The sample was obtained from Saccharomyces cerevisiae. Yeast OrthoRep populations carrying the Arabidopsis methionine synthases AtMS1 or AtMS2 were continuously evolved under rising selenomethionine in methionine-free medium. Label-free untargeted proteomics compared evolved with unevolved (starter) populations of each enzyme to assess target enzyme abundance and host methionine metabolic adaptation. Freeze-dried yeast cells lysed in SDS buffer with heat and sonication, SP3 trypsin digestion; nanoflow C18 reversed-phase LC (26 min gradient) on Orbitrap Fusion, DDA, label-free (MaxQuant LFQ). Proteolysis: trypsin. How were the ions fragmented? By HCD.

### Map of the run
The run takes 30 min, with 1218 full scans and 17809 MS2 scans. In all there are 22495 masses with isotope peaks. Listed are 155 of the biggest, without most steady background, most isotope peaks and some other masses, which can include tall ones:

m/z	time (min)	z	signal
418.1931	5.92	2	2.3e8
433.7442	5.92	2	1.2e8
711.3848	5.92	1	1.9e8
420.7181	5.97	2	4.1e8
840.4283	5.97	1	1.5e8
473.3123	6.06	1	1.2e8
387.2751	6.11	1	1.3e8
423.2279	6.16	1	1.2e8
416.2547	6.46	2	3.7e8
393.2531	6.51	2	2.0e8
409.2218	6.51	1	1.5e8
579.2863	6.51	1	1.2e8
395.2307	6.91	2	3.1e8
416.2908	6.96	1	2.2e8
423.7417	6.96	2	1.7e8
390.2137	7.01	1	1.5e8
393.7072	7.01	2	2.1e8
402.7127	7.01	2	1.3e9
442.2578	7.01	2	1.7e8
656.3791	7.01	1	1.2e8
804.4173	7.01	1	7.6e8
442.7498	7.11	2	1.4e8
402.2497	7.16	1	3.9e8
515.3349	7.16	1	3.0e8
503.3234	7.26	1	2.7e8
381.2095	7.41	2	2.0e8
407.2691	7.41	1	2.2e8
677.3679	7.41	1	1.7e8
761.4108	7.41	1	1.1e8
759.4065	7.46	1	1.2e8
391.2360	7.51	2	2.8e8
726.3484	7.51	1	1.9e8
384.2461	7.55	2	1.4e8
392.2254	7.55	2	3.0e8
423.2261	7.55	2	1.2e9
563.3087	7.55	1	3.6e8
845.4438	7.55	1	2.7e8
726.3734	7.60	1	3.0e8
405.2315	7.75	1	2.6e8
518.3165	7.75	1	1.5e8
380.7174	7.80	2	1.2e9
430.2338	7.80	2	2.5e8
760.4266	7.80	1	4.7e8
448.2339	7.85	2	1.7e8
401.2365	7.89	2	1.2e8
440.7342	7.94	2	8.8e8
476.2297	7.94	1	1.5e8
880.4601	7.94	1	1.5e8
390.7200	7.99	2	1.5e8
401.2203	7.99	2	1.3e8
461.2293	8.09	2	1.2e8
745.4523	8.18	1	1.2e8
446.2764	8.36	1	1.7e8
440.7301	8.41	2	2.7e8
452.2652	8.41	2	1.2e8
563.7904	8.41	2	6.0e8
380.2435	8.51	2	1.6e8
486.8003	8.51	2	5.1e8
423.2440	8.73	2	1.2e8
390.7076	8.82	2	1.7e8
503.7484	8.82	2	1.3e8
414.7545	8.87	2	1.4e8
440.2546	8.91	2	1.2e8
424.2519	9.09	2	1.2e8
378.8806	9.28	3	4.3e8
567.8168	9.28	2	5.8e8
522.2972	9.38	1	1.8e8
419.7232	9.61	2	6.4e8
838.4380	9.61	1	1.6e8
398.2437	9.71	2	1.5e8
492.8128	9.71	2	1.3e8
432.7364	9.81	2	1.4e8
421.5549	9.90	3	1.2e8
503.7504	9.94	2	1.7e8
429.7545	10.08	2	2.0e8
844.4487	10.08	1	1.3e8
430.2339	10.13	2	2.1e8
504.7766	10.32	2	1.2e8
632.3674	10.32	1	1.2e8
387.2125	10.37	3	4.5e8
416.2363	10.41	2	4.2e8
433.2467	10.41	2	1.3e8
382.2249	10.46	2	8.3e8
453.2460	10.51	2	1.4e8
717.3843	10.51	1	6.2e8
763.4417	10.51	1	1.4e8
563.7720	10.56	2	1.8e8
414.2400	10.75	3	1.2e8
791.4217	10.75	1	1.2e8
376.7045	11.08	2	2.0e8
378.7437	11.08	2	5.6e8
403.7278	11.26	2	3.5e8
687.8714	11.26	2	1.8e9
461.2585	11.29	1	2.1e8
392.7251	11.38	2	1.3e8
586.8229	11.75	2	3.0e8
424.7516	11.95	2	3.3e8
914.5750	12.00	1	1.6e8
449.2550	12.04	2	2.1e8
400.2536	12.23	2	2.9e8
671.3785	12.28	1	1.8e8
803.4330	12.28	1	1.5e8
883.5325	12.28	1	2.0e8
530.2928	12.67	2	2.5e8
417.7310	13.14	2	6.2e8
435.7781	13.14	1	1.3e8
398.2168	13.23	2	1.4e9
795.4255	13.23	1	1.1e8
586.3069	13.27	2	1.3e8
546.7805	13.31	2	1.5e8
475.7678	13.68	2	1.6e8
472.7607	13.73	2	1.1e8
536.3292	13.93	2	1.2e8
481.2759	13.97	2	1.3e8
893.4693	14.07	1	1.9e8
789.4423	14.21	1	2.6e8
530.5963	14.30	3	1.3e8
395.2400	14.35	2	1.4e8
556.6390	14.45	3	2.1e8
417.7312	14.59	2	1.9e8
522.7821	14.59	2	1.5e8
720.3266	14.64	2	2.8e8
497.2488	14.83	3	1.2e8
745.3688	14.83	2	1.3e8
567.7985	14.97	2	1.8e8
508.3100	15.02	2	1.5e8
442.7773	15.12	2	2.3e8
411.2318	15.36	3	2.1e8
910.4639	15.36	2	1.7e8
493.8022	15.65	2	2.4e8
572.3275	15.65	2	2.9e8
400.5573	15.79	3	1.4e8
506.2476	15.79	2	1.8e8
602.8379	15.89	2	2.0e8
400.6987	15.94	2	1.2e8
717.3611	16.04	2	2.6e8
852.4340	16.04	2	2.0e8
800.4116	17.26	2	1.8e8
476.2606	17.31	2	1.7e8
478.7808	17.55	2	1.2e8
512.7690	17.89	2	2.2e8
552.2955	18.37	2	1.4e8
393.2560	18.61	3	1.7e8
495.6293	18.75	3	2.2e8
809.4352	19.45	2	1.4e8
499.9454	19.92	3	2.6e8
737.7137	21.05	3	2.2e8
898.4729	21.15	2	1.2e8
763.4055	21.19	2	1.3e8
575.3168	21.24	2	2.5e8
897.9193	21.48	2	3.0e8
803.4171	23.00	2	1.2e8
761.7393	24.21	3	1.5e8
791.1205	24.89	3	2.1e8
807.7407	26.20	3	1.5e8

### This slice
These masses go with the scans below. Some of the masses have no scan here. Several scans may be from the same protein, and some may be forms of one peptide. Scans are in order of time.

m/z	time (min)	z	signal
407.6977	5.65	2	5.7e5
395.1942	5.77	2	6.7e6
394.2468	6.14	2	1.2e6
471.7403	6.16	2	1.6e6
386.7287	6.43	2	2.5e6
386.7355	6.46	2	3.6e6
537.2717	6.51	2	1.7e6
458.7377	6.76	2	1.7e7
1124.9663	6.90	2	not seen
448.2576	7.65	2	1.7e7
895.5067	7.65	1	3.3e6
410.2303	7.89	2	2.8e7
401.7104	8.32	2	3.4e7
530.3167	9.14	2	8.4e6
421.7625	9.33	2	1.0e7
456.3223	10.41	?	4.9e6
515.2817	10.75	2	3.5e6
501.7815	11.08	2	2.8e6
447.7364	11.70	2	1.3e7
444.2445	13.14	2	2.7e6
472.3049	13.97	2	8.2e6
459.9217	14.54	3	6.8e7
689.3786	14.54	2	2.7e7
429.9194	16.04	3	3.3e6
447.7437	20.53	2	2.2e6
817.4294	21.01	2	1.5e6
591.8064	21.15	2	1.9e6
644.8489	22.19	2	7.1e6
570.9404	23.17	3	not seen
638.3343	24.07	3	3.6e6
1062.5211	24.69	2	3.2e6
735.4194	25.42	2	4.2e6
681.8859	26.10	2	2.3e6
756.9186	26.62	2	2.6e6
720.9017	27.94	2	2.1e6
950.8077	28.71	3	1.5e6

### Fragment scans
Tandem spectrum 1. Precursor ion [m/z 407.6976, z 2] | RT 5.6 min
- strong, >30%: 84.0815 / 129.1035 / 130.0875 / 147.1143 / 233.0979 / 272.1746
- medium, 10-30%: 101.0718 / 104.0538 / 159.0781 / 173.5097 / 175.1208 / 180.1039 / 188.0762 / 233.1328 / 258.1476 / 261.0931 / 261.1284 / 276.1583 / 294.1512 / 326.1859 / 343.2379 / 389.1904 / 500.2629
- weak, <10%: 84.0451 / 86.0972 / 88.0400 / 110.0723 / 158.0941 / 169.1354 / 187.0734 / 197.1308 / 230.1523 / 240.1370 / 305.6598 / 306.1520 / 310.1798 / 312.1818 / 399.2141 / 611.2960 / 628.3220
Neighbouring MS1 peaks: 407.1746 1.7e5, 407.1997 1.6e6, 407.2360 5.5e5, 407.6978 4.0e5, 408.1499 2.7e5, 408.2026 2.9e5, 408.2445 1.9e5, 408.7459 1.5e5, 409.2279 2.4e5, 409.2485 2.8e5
Proposed sequence: DAQTSHR
Chance of being right: 99%
Assigned peaks:
ion	m/z
y1	175.12
a2	159.08
y4	500.26
imm Q	101.07
y5	628.32
y3	399.21
b2	187.07
y5-NH3^2	306.15
y5-NH3	611.30
y5-H2O^2	305.66
imm Q-NH3	84.05
imm H	110.07
a1	88.04
y2	312.18
y1-NH3	158.09

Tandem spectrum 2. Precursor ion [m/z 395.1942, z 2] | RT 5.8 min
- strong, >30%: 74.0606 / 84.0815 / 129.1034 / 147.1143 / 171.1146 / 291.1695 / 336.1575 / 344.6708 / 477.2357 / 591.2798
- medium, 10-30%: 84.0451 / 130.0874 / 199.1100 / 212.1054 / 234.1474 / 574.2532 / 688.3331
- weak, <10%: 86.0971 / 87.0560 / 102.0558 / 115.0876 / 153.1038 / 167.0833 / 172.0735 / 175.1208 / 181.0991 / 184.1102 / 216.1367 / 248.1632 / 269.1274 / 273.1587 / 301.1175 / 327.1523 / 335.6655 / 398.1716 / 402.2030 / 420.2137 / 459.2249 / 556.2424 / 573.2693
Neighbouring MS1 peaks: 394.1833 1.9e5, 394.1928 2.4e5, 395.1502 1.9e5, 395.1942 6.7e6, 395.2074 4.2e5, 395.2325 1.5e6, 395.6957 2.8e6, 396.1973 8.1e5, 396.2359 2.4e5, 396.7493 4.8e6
Proposed sequence: TPNGEGSK
Chance of being right: 99%
Assigned peaks:
ion	m/z
y7^2	344.67
y6	591.28
y5	477.24
a1	74.06
y1-H2O	129.10
imm K-NH3	84.08
y3	291.17
a2	171.11
y1	147.11
y7-NH3^2	336.16
y7	688.33
y6-NH3	574.25
y1-NH3	130.09
int PN	212.11
imm E-H2O	84.05
b2	199.11
y2	234.15
imm N	87.06
b6	556.24
y4	420.21
y7-H2O^2	335.67
int NGE	301.12
int PNGE	398.17
int PN-CO	184.11
y6-H2O	573.27
int PNG	269.13
y2-H2O	216.14
y4-H2O	402.20
int NG	172.07
y3-H2O	273.16
b2-H2O	181.10
y5-H2O	459.22
imm E	102.06

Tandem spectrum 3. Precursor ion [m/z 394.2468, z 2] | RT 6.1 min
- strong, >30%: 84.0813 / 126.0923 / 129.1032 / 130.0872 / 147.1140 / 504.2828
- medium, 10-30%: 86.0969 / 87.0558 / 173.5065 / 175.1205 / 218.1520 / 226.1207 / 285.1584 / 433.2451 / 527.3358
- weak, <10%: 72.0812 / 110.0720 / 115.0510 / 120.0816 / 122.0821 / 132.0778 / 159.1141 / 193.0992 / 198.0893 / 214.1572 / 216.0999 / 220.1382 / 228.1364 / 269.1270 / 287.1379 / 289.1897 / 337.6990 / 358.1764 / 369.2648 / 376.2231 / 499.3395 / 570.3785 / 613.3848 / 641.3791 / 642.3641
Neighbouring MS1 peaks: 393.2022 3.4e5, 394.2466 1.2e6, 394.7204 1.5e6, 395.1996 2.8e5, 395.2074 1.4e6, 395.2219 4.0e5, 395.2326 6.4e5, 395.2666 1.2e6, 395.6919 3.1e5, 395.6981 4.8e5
Proposed sequence: RVITGNK
Chance of being right: 60%
Assigned peaks:
ion	m/z
y1-H2O	129.10
imm K-NH3	84.08
y1	147.11
y1-NH3	130.09
imm L/I	86.10
imm N	87.06
b5	527.34
b6	641.38
imm V	72.08
b3	369.26

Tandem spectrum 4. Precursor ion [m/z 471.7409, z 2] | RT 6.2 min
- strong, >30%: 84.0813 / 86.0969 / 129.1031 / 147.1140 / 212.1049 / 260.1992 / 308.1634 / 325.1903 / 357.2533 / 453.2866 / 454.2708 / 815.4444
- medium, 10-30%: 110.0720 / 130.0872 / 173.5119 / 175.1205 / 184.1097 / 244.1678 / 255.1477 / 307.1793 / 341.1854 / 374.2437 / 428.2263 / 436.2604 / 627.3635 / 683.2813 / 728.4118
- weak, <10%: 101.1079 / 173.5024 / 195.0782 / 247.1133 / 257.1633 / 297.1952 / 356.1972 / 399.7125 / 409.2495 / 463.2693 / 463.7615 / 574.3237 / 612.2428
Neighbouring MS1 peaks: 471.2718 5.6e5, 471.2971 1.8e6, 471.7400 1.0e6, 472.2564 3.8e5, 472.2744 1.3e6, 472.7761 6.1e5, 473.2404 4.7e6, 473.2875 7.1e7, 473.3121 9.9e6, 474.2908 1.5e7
Proposed sequence: SGSHQDAIK
Chance of being right: 99%
Assigned peaks:
ion	m/z
y1-H2O	129.10
imm K-NH3	84.08
imm L/I	86.10
y1	147.11
y2	260.20
y1-NH3	130.09
imm H	110.07
b7	683.28
y8^2	428.23
y6^2	356.20
b6	612.24
imm K	101.11
y7^2	399.71
y5	574.32

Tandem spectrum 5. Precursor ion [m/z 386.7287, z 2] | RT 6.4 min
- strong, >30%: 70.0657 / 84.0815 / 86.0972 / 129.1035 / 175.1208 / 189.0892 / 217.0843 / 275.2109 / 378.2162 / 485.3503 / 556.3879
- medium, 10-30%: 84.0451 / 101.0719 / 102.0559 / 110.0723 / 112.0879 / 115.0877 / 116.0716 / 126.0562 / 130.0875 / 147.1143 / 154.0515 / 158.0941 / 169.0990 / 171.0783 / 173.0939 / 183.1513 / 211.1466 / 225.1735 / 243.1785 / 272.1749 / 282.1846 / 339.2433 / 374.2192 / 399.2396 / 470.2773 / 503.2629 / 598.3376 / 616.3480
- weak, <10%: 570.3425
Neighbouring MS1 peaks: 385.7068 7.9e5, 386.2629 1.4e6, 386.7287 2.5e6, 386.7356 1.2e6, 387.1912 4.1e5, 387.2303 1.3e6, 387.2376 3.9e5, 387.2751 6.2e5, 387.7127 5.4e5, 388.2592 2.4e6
Proposed sequence: unknown

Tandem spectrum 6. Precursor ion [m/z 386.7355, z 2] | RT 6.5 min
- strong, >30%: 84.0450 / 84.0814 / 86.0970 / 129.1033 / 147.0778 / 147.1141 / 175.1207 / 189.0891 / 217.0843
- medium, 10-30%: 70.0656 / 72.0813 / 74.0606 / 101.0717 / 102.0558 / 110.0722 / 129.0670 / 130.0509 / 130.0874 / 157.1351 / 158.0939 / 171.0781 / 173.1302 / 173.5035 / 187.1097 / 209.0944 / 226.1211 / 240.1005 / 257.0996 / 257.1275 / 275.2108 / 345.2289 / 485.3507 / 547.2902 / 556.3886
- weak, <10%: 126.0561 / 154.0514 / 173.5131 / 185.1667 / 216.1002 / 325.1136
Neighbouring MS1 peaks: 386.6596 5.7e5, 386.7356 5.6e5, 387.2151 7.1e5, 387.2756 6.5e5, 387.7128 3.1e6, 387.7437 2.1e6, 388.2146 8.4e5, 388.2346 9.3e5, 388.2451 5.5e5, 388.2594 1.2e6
Proposed sequence: SEAPLKK
Chance of being right: 90%
Assigned peaks:
ion	m/z
y1-H2O	129.10
imm K-NH3	84.08
imm L/I	86.10
imm E-H2O	84.05
y1	147.11
a2	189.09
b2	217.08
imm P	70.07
y1-NH3	130.09
y5	556.39
y4	485.35
imm E	102.06
y2	275.21

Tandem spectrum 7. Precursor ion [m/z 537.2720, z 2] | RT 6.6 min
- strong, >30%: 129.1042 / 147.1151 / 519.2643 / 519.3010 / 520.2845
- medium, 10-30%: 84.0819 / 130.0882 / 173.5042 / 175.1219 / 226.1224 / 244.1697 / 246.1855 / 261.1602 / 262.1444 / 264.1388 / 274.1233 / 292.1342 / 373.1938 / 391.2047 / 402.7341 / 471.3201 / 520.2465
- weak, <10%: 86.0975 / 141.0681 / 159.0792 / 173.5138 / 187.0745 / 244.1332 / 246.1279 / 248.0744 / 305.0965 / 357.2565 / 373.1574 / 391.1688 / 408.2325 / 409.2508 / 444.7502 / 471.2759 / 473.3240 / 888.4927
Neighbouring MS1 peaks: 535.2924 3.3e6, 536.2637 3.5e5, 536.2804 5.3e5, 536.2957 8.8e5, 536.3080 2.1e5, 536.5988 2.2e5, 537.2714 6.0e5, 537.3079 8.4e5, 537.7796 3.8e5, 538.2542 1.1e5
Proposed sequence: unknown

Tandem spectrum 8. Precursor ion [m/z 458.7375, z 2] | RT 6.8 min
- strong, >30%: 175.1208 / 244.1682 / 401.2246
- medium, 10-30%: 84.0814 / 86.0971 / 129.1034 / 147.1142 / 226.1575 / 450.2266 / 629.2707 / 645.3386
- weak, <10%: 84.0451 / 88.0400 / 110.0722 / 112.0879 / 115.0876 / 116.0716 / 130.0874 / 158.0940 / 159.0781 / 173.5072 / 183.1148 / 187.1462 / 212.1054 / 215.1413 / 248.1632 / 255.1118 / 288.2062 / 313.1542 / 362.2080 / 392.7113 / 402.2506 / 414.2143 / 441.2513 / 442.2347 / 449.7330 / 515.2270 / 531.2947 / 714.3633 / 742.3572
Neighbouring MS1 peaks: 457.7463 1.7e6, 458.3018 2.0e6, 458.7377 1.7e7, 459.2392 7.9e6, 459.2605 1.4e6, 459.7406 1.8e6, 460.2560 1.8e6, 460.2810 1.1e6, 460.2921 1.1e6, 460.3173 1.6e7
Proposed sequence: DRNENIR
Chance of being right: 99%
Assigned peaks:
ion	m/z
y6^2	401.22
y1	175.12
imm L/I	86.10
p-NH3^2	450.23
y5	645.34
b5	629.27
a6	714.36
a1	88.04
b2-NH3	255.11
y3	402.25
y6-NH3^2	392.71
y1-NH3	158.09
b4	515.23
y4	531.29
p-H2O^2	449.73
imm R-NH3	112.09
b6	742.36
imm E-H2O	84.05
y2	288.21

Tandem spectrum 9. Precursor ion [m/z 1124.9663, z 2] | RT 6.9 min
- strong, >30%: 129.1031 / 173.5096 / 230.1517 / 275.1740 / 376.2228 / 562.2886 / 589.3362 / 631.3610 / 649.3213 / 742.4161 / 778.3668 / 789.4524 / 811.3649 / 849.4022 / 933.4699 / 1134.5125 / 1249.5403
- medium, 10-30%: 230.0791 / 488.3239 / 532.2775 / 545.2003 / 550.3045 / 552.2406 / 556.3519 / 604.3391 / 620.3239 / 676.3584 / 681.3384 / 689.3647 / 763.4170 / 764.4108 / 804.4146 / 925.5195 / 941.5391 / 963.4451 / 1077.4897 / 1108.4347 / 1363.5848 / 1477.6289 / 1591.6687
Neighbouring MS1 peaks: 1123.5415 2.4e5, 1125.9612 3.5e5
Proposed sequence: NDSNNNNNNNGNNAESGETKQ
Chance of being right: 99%
Assigned peaks:
ion	m/z
y7	778.37
y6	649.32
y5	562.29
y3	376.22
y2	275.17
y11	1134.51
y8	849.40
y9	963.45
b2	230.08
b5	545.20
y10	1077.49

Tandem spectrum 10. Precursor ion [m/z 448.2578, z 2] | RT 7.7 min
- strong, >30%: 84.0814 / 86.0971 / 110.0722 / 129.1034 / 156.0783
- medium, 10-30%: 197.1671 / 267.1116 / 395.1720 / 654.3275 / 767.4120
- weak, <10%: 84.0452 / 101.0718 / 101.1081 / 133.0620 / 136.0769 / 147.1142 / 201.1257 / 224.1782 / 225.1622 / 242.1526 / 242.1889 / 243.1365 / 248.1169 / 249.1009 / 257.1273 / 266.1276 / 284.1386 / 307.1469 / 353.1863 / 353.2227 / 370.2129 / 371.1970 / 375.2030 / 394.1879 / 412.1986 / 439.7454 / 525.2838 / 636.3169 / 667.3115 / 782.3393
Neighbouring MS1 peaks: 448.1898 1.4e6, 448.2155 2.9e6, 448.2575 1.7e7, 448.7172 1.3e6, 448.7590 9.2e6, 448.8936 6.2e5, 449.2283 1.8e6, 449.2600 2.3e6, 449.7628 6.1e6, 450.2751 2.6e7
Proposed sequence: KLEIQQH
Chance of being right: 99%
Assigned peaks:
ion	m/z
imm K-NH3	84.08
y1	156.08
imm L/I	86.10
imm H	110.07
y2-NH3	267.11
y5	654.33
y3-NH3	395.17
y6	767.41
y2	284.14
y2-H2O	266.13
y4	525.28
int QQ	257.13
int LE	243.14
imm Q	101.07
y3-H2O	394.19
a1	101.11
p-NH3^2	439.75
imm E-H2O	84.05
int EIQ-H2O	353.19
y5-H2O	636.32
y3	412.20
int IQ	242.15
int EIQ	371.20
y6-H2O^2	375.20
b2-H2O	224.18
b2	242.19
b3-H2O	353.22
b2-NH3	225.16
int IQQ	370.21

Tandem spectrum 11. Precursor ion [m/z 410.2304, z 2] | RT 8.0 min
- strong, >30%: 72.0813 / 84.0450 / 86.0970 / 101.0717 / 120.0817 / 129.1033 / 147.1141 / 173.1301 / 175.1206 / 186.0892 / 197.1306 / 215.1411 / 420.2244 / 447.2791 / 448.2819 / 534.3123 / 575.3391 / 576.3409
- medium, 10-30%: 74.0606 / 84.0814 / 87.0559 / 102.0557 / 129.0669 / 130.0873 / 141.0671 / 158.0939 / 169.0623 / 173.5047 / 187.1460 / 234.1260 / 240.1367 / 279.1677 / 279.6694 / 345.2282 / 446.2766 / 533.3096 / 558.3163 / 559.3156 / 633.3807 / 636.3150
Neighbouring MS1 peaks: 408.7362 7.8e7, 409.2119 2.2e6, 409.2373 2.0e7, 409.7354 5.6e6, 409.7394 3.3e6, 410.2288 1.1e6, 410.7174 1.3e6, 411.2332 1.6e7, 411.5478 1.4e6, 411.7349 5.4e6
Proposed sequence: TVEETIK
Chance of being right: 60%
Assigned peaks:
ion	m/z
imm L/I	86.10
imm V	72.08
imm E-H2O	84.05
y1-H2O	129.10
a2	173.13
y1	147.11
imm K-NH3	84.08
y1-NH3	130.09
imm E	102.06
a1	74.06

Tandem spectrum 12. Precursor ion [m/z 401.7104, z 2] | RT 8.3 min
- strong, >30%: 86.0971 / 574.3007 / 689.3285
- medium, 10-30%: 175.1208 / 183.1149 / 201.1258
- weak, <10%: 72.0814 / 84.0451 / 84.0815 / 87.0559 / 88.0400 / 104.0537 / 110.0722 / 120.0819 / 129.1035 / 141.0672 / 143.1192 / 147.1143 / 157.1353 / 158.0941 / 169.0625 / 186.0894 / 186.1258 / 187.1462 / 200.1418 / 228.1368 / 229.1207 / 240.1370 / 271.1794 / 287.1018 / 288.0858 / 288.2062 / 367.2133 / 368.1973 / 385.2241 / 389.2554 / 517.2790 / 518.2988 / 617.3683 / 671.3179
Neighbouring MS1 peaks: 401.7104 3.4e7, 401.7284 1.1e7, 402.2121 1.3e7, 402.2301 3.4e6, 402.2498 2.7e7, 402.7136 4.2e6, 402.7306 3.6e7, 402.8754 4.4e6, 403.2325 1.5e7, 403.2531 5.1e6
Proposed sequence: LDGDNIR
Chance of being right: 99%
Assigned peaks:
ion	m/z
imm L/I	86.10
y5	574.30
y6	689.33
y1	175.12
a2	201.13
y3-NH3	385.22
int NI-CO	200.14
b2	229.12
y2-NH3	271.18
y6-H2O	671.32
y2	288.21
y1-NH3	158.09
int NI	228.14
int GDN	287.10
imm N	87.06
y4	517.28
imm D	88.04
int DGD	288.09

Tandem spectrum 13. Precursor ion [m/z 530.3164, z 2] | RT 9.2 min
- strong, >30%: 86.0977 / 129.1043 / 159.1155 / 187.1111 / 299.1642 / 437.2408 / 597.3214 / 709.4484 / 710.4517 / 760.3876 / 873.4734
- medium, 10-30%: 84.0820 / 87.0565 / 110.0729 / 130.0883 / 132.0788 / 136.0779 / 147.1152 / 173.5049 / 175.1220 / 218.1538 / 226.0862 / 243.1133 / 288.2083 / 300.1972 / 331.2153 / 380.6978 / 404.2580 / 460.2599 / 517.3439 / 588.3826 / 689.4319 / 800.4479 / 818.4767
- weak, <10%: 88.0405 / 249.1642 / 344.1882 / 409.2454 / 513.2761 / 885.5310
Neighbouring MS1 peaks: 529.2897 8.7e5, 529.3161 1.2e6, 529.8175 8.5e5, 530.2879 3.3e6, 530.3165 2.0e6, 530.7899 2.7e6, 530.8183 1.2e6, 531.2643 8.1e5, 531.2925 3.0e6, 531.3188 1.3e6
Proposed sequence: VRDQITSLK
Chance of being right: 90%
Assigned peaks:
ion	m/z
imm L/I	86.10
y6	689.43
y1	147.12
imm K-NH3	84.08
y1-NH3	130.09
imm D	88.04

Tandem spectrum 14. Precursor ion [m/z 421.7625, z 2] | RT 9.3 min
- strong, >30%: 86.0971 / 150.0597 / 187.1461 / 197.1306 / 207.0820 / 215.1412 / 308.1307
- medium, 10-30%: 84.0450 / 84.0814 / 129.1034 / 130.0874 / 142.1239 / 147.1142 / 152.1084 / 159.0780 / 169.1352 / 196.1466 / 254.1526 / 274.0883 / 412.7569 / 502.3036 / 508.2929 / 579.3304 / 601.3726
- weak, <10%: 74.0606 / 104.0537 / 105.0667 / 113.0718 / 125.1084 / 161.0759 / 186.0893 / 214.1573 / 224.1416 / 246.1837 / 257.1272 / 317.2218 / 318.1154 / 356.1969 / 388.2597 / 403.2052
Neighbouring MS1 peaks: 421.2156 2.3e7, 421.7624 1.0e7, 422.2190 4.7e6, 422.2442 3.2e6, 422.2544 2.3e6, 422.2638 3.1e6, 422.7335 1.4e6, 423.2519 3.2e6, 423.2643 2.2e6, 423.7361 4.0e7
Proposed sequence: QLVNAAVK
Chance of being right: 99%
Assigned peaks:
ion	m/z
imm L/I	86.10
y1	147.11
y1-H2O	129.10
y5	502.30
imm K-NH3	84.08
y1-NH3	130.09
b6-H2O	579.33
p-H2O^2	412.76
y6	601.37
b5-H2O	508.29
imm Q-NH3	84.05
y2	246.18
a2	214.16
int VNAA	356.20
int NAA	257.13
y4	388.26
y3	317.22
b2-H2O	224.14

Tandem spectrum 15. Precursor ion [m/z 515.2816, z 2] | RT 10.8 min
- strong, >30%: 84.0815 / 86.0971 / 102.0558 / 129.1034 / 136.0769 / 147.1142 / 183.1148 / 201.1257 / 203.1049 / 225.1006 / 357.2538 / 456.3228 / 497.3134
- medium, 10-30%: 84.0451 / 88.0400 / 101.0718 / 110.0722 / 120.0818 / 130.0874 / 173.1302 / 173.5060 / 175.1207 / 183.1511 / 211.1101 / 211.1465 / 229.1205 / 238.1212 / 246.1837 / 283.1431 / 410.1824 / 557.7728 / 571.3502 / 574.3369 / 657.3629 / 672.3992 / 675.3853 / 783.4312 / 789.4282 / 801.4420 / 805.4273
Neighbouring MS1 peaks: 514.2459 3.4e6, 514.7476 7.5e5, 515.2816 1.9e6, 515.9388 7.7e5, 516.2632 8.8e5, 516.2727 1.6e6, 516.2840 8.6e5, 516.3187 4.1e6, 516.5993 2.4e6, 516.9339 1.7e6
Proposed sequence: EVETDPIVK
Chance of being right: 99%
Assigned peaks:
ion	m/z
imm L/I	86.10
a2	201.13
y1-H2O	129.10
y4	456.32
y1	147.11
imm K-NH3	84.08
a1	102.06
y6	672.40
imm E-H2O	84.05
y1-NH3	130.09
y7	801.44
y2	246.18
b2-H2O	211.11
b2	229.12
y7-H2O	783.43
y5	571.35
imm D	88.04

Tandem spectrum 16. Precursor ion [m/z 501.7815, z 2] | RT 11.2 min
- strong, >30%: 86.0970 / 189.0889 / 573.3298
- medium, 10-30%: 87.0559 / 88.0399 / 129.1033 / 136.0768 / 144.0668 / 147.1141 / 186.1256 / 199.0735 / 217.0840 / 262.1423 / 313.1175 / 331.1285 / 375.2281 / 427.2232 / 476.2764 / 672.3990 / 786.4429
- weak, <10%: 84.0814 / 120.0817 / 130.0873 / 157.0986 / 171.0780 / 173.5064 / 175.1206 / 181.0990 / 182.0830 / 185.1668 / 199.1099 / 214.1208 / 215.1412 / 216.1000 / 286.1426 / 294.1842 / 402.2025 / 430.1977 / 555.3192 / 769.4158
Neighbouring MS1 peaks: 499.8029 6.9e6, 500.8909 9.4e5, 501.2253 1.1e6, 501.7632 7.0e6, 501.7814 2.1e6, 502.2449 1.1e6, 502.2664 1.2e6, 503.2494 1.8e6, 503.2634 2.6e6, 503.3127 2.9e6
Proposed sequence: IQDAVDTIK
Chance of being right: 75%
Assigned peaks:
ion	m/z
imm L/I	86.10
y1-H2O	129.10
y1	147.11
imm D	88.04
y4	476.28
imm K-NH3	84.08
y1-NH3	130.09

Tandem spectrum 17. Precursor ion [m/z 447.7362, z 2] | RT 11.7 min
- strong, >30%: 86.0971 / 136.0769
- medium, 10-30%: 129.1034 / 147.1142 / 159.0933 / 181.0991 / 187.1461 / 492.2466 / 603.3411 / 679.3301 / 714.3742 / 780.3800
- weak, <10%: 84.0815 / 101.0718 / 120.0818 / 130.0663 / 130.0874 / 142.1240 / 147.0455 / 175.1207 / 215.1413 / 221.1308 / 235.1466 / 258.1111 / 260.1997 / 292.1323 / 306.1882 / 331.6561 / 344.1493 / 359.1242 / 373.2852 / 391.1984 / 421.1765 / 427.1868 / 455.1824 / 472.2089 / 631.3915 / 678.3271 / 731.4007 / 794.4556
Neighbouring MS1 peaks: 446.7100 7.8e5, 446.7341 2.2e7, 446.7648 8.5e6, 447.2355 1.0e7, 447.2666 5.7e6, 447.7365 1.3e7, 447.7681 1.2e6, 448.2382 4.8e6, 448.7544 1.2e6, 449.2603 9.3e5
Proposed sequence: YQDDLIK
Chance of being right: 99%
Assigned peaks:
ion	m/z
imm Y	136.08
imm L/I	86.10
y1	147.11
y6-NH3	714.37
y5	603.34
y1-H2O	129.10
y1-NH3	130.09
y2	260.20
int DDL	344.15
imm K-NH3	84.08
y6	731.40
b2	292.13
y3	373.29
int QDD	359.12
int QDDL	472.21
imm Q	101.07

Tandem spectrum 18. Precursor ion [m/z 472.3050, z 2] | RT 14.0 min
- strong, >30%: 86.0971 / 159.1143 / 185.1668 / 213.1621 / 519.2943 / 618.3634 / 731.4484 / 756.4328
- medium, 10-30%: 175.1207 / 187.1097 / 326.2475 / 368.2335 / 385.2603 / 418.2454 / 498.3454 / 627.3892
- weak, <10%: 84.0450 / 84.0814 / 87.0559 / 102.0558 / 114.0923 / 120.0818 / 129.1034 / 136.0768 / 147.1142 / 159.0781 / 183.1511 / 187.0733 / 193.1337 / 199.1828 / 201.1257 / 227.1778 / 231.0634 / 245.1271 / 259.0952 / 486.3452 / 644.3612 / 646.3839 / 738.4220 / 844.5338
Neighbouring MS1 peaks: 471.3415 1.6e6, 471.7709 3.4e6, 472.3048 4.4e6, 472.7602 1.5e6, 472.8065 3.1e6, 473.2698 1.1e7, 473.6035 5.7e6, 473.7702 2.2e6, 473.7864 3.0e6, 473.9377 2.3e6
Proposed sequence: VILVTGVSR
Chance of being right: 99%
Assigned peaks:
ion	m/z
imm L/I	86.10
int VS-CO	159.11
a2	185.17
y7	731.45
b2	213.16
y5	519.29
y6	618.36
int VS	187.11
y1	175.12
y4	418.25
b3	326.25
int IL	227.18
int TG	159.08
int IL-CO	199.18
y8	844.53
int VT	201.13
y2-NH3	245.13

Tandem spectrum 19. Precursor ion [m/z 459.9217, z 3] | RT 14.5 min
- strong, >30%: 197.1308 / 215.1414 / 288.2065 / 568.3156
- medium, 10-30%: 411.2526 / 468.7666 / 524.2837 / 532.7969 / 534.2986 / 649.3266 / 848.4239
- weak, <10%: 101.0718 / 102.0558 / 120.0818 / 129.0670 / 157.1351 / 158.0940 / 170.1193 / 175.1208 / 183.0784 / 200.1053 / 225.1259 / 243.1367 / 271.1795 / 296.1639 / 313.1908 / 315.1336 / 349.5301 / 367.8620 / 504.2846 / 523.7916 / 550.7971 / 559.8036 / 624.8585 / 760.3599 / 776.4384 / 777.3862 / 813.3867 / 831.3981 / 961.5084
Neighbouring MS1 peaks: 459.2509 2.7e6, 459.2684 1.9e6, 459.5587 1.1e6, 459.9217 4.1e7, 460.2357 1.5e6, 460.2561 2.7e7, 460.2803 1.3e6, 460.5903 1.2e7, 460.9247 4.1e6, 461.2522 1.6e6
Proposed sequence: EIAQDFK(me3)TDLR
Chance of being right: 85%
Assigned peaks:
ion	m/z
y2	288.21
y9^2	568.32
a2	215.14
y7^2	468.77
y8^2	532.80
y6^2	411.25
y8-NH3^2	524.28
int DFK(me3)T	534.30
y1	175.12
int AQ	200.11
b2-H2O	225.13
y2-NH3	271.18
b2	243.14
b3-H2O	296.16
a1	102.06
y9-NH3^2	559.80
y10^2	624.86
imm Q	101.07
y1-NH3	158.09
imm F	120.08
int AQD	315.13
y8-H2O^2	523.79
y4	504.28
int IAQ	313.19

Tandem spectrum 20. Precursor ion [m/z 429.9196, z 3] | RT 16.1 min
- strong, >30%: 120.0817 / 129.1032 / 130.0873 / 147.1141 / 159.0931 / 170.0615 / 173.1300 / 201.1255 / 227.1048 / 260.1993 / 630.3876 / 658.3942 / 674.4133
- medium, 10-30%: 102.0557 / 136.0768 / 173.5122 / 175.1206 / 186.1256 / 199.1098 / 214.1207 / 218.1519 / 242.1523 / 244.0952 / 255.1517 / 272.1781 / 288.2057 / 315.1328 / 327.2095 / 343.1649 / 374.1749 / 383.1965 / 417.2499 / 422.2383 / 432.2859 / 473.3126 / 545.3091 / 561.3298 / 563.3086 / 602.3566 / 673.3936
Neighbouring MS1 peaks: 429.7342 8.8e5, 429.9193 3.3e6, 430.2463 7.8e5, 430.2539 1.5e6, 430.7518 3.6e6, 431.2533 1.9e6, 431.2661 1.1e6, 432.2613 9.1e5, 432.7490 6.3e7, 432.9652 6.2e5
Proposed sequence: IKPEFAENVLK
Chance of being right: 99%
Assigned peaks:
ion	m/z
y1-H2O	129.10
imm F	120.08
y1	147.11
y2	260.20
y1-NH3	130.09
y5	602.36
y6	673.39
y4	473.31
int PEF	374.17
imm E	102.06
int ENV	343.16
int AEN	315.13

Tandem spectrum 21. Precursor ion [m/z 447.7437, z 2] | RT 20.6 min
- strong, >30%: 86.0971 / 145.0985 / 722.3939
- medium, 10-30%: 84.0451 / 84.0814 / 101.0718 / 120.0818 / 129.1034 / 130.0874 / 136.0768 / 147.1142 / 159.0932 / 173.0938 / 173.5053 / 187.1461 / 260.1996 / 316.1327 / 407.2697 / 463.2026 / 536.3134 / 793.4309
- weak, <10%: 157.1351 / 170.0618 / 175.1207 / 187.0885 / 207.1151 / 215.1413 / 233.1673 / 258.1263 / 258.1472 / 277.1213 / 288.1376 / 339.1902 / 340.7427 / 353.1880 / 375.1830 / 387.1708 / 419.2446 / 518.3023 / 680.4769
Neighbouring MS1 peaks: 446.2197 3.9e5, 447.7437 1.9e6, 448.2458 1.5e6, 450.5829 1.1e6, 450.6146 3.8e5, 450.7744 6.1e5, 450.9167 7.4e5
Proposed sequence: TAWEFLK
Chance of being right: 99%
Assigned peaks:
ion	m/z
a2	145.10
imm L/I	86.10
y5	722.39
int WE	316.13
imm W	159.09
imm F	120.08
y1	147.11
b2	173.09
y3	407.27
int WEF	463.20
y2	260.20
y4	536.31
imm K-NH3	84.08
y1-H2O	129.10
y1-NH3	130.09
y6	793.43
imm E-H2O	84.05
y5-NH3^2	353.19
y4-H2O	518.30
int AW	258.13
int AWE	387.17
int EF	277.12
int WE-CO	288.14

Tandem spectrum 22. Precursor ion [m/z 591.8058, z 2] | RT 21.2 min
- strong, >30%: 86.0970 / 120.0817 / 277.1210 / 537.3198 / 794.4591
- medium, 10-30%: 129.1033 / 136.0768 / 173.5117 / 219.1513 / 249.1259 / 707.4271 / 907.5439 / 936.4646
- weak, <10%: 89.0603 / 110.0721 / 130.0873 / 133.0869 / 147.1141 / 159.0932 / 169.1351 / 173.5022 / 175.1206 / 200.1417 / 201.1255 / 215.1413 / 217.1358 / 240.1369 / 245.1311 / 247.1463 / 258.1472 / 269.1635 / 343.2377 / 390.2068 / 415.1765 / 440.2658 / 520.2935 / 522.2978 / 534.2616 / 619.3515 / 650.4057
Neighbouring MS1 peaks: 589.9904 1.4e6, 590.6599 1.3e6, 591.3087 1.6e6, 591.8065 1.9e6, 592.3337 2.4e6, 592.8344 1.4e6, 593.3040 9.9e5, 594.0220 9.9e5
Proposed sequence: FVNNWFVEK
Chance of being right: 90%
Assigned peaks:
ion	m/z
imm F	120.08
a2	219.15
y1-H2O	129.10
y7	936.46
y1	147.11
y2-H2O	258.15
imm W	159.09
y1-NH3	130.09
y4	522.30
b2	247.15

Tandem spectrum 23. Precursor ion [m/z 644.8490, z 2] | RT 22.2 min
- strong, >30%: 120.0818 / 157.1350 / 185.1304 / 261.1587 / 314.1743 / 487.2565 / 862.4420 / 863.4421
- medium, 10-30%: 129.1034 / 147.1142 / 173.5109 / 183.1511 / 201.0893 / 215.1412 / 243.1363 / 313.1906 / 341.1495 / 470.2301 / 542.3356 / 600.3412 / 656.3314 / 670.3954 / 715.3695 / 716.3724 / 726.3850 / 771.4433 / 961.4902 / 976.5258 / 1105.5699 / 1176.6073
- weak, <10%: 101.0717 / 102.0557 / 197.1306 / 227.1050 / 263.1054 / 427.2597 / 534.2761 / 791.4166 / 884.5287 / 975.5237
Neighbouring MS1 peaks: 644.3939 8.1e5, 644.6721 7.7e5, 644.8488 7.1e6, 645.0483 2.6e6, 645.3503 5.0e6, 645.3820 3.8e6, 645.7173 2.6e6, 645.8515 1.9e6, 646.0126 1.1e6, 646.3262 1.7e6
Proposed sequence: LAELFDLPENK
Chance of being right: 99%
Assigned peaks:
ion	m/z
y4	487.26
b2	185.13
a2	157.14
b3	314.17
y2	261.16
imm F	120.08
y7	862.44
y5	600.34
y6	715.37
y1-H2O	129.10
int EL-CO	215.14
y4-NH3	470.23
int AE	201.09
int PEN	341.15
int EL	243.14
y1	147.11
imm E	102.06
y8	975.52
int PE	227.11
b4	427.26
int FD	263.11

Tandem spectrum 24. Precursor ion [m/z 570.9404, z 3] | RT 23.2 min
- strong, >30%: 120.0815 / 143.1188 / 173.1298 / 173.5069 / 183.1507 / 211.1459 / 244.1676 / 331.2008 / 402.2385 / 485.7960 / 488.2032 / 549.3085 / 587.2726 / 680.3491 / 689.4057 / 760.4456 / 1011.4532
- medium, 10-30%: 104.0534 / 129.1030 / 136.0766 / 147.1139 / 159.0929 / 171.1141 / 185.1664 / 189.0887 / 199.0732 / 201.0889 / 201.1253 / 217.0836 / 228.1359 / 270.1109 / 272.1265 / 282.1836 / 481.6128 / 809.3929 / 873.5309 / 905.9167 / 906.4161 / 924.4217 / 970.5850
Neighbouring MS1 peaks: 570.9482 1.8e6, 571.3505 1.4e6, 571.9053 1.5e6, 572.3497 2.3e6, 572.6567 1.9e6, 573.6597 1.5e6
Proposed sequence: DTAEAVISDEMFASPK
Chance of being right: 99%
Assigned peaks:
ion	m/z
b5	488.20
int AV-CO	143.12
y2	244.17
y5	549.31
y9	1011.45
imm F	120.08
y3	331.20
int IS-CO	173.13
b6	587.27
y6	680.35
y4	402.24
int AEA	272.13
y1	147.11
int AV	171.11
y8-H2O	906.42
y7	809.39
y1-H2O	129.10
y8	924.42
b2	217.08
a2	189.09
b3-H2O	270.11
int AE	201.09
int IS	201.13
b2-H2O	199.07
imm M	104.05

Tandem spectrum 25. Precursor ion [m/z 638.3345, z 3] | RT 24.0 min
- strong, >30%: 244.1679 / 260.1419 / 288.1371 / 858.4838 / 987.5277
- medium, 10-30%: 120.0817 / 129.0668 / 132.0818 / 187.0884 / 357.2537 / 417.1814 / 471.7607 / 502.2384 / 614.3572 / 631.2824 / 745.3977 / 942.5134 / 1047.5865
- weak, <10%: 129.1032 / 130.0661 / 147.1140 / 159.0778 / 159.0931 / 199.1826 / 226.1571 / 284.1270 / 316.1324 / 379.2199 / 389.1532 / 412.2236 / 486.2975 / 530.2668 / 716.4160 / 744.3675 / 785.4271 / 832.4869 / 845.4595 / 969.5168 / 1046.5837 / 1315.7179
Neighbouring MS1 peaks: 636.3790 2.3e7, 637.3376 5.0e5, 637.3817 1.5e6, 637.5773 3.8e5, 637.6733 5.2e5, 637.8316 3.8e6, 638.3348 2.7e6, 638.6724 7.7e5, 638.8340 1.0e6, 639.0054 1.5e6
Proposed sequence: GEPDAKPYLPEEILWR
Chance of being right: 70%
Assigned peaks:
ion	m/z
y7	942.51
y7^2	471.76
y10	1315.72
a2	159.08
y5	716.42
imm W	159.09
y6	845.46
b3	284.13

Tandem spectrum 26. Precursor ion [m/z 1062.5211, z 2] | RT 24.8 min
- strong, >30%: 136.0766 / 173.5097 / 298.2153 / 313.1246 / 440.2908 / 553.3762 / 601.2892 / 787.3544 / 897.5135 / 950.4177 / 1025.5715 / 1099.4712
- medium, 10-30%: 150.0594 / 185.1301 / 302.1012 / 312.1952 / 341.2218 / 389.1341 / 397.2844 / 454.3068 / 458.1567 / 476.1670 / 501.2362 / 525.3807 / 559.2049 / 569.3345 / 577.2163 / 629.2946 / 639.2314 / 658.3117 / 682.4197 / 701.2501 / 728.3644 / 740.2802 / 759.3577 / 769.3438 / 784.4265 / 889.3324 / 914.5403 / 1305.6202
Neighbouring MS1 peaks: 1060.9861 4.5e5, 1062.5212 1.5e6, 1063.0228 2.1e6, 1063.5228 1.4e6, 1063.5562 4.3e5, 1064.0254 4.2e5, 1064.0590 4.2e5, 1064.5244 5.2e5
Proposed sequence: LAIVGVESGAQPITSSDGEYM
Chance of being right: 99%
Assigned peaks:
ion	m/z
y2	313.12
imm Y	136.08
y10	1099.47
b11	1025.57
b3	298.22
b10	897.51
b6	553.38
int PITSSD	601.29
b7	682.42
b5	454.31
int AIVG	341.22
y8	889.33
int DGE	302.10
int SDGE	389.13
a6	525.38
y1	150.06
b2	185.13
int PIT	312.20
b4	397.28
y6	701.25

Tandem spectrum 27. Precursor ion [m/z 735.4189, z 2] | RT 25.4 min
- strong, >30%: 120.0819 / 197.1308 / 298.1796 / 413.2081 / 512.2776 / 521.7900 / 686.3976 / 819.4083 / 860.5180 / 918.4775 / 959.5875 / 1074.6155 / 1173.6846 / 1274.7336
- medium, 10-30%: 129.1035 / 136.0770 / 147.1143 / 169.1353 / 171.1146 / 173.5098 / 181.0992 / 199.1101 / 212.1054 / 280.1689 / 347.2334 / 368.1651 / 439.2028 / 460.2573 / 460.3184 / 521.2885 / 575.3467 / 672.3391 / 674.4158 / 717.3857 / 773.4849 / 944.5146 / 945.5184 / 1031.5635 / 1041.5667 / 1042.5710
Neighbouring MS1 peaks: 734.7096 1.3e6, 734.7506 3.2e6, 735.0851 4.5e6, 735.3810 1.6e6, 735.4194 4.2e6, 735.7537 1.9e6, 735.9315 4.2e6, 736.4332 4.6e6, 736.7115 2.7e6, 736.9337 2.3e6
Proposed sequence: PIAFPGGLLEDNVK
Chance of being right: 55%
Assigned peaks:
ion	m/z
imm F	120.08
y10-H2O^2	512.28
y10^2	521.29
y1-H2O	129.10
y10	1041.57
y9 isotope	945.52
y1	147.11
y9	944.51
y6	717.39

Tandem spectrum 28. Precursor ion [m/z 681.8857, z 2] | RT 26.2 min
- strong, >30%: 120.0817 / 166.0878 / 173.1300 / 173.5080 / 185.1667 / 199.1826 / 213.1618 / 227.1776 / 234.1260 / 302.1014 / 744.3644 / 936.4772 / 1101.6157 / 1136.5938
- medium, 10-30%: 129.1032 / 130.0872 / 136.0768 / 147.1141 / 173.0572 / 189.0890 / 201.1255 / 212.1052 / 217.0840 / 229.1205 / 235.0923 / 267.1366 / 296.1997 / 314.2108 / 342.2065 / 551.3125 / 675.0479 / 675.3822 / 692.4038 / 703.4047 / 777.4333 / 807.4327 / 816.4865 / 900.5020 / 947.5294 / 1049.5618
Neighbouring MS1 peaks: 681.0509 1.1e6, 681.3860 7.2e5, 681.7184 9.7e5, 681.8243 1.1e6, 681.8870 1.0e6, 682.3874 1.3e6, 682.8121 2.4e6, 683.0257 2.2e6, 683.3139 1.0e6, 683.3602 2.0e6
Proposed sequence: LLSIEDGIFEVK
Chance of being right: 99%
Assigned peaks:
ion	m/z
a2	199.18
y10	1136.59
imm F	120.08
int EDG	302.10
y8	936.48
b2	227.18
int LS-CO	173.13
y1	147.11
int LS	201.13
y7	807.43
y1-H2O	129.10
b3	314.21
y6-NH3	675.38
y6	692.40
y1-NH3	130.09
b3-H2O	296.20
int DG	173.06
y9	1049.56
int EV	229.12

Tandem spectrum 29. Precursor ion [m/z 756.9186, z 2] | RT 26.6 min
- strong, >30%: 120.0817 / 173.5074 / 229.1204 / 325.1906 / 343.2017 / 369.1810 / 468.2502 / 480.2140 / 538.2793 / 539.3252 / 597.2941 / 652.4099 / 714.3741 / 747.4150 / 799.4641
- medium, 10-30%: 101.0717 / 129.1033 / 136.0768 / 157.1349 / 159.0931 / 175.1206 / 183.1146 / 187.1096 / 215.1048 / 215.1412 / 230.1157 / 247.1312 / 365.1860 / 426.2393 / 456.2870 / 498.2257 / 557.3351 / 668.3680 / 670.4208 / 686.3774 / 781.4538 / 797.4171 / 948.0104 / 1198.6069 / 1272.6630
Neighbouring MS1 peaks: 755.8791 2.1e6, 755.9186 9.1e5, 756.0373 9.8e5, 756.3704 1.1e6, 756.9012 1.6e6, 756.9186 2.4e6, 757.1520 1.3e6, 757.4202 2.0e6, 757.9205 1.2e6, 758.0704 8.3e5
Proposed sequence: ITQITIEPGVDVEV
Chance of being right: 99%
Assigned peaks:
ion	m/z
y2-H2O	229.12
y7	714.37
int PGVD	369.18
b3-H2O	325.19
b5-H2O	539.33
b3	343.20
int PGVDVE	597.29
int PGVDV	468.25
b7	799.46
b6-H2O	652.41
b5	557.34
int VD-CO	187.11
b4	456.29
imm Q	101.07
b7-H2O	781.45
y2	247.13
b6	670.42
int TQ	230.12
b2	215.14
int VD	215.10

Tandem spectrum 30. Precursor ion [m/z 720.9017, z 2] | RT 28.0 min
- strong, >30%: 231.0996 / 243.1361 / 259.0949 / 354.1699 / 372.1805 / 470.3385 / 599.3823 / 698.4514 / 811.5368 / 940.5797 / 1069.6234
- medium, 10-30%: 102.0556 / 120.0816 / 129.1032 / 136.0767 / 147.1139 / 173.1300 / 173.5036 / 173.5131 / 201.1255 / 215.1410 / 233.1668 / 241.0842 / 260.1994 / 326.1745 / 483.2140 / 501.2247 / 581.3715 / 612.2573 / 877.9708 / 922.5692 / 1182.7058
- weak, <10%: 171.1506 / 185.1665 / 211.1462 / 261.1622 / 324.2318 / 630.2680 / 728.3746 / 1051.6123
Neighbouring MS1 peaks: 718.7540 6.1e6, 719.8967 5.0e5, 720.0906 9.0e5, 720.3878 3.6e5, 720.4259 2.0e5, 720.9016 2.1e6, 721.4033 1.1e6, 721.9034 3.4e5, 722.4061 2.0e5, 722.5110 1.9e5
Proposed sequence: EELEELVEPLLK
Chance of being right: 99%
Assigned peaks:
ion	m/z
y4	470.34
b2	259.09
y8	940.58
y7	811.54
y6	698.45
y5	599.38
y9	1069.62
int EL	243.14
b3-H2O	354.17
b3	372.18
a2	231.10
b2-H2O	241.08
y5-H2O	581.37
y10	1182.71
b4-H2O	483.21
y2	260.20
int EL-CO	215.14
y1	147.11
int VEP	326.17
b5-H2O	612.26
a1	102.06
b4	501.22
y8-H2O	922.57
y1-H2O	129.10
int PLL	324.23
b5	630.27
int PL	211.15
y9-H2O	1051.61

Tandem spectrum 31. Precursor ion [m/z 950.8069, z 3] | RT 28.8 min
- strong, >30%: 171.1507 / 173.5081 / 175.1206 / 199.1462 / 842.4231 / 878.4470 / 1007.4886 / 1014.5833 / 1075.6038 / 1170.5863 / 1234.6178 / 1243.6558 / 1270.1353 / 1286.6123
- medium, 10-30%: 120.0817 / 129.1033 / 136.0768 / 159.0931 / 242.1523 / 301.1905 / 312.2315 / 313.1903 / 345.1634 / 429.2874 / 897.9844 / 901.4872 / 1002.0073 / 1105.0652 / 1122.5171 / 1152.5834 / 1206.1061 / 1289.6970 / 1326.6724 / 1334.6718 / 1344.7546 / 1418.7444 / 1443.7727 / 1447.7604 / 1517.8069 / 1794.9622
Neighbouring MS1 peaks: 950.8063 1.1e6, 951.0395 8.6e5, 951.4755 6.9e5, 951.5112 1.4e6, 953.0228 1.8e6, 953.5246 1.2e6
Proposed sequence: TASSEASTLGALQYALSLDEPSHSWTK
Chance of being right: 60%
Assigned peaks:
ion	m/z
y11	1286.61
y7	842.42
y18^2	1002.01
y1-H2O	129.10
imm W	159.09
imm Y	136.08
y21^2	1152.58

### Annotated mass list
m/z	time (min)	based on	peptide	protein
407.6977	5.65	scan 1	DAQTSHR	URA2
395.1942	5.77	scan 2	TPNGEGSK	RPS20
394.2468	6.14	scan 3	RVITGNK (uncertain)	RPS13, if the peptide is right
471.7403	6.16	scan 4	SGSHQDAIK	LEU4 (or a close relative)
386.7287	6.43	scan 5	unknown	-
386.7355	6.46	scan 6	SEAPLKK	YIR035C
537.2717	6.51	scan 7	unknown	-
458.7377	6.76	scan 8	DRNENIR	MET14
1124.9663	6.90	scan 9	NDSNNNNNNNGNNAESGETKQ	SSC1
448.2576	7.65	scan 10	KLEIQQH	RPL43A
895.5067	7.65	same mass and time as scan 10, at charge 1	KLEIQQH	RPL43A
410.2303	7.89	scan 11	TVEETIK (uncertain)	LEU2, if the peptide is right
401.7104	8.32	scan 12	LDGDNIR	MET14
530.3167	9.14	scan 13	VRDQITSLK	SSC1
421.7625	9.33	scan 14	QLVNAAVK	YIR035C
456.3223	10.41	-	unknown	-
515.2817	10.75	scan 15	EVETDPIVK	LYS2
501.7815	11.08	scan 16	IQDAVDTIK (uncertain)	SCW10, if the peptide is right
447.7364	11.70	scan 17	YQDDLIK	HCH1
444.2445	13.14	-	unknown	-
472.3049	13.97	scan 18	VILVTGVSR	YIR035C
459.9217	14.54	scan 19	EIAQDFK(me3)TDLR	HHT1
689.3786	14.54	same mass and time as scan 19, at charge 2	EIAQDFK(me3)TDLR	HHT1
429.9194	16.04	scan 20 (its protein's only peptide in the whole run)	IKPEFAENVLK	CAB2 (rests on one peptide)
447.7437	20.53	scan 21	TAWEFLK	ARI1
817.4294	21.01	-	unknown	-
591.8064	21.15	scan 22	FVNNWFVEK	LYS2
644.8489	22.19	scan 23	LAELFDLPENK	NIP1
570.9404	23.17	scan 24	DTAEAVISDEMFASPK	ASN1
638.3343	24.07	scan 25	GEPDAKPYLPEEILWR (uncertain)	ASN1, if the peptide is right
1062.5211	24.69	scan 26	LAIVGVESGAQPITSSDGEYM	ASN1
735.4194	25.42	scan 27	PIAFPGGLLEDNVK (uncertain)	URA2, if the peptide is right
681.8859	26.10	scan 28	LLSIEDGIFEVK	SSA2 (or a close relative)
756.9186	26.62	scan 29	ITQITIEPGVDVEV	RPS20
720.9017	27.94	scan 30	EELEELVEPLLK	SSE2
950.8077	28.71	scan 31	TASSEASTLGALQYALSLDEPSHSWTK (uncertain)	BIO2, if the peptide is right

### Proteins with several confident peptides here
- Scans 2 and 29: 2 peptides of Small ribosomal subunit protein uS10 (RPS20, P38701). These scans cover residues 70-77 and 103-116 of its 121 residues.
- Scans 6, 14 and 18: 3 peptides of Uncharacterized oxidoreductase YIR035C (YIR035C, P40579). These scans cover residues 4-12, 37-43 and 67-74 of its 254 residues.
- Scans 8 and 12: 2 peptides of Adenylyl-sulfate kinase (MET14, Q02196). These scans cover residues 58-64 and 77-83 of its 202 residues.
- Scans 9 and 13: 2 peptides of Import motor subunit, mitochondrial (SSC1, P0CS90). These scans cover residues 588-596 and 634-654 of its 654 residues.
- Scans 15 and 22: 2 peptides of L-2-aminoadipate reductase (LYS2, P07702). These scans cover residues 644-652 and 765-773 of its 1392 residues.
- Scans 24 and 26: 2 peptides of Asparagine synthetase [glutamine-hydrolyzing] 1 (ASN1, P49089). These scans cover residues 50-70 and 496-511 of its 572 residues. Scan 25 may belong here too.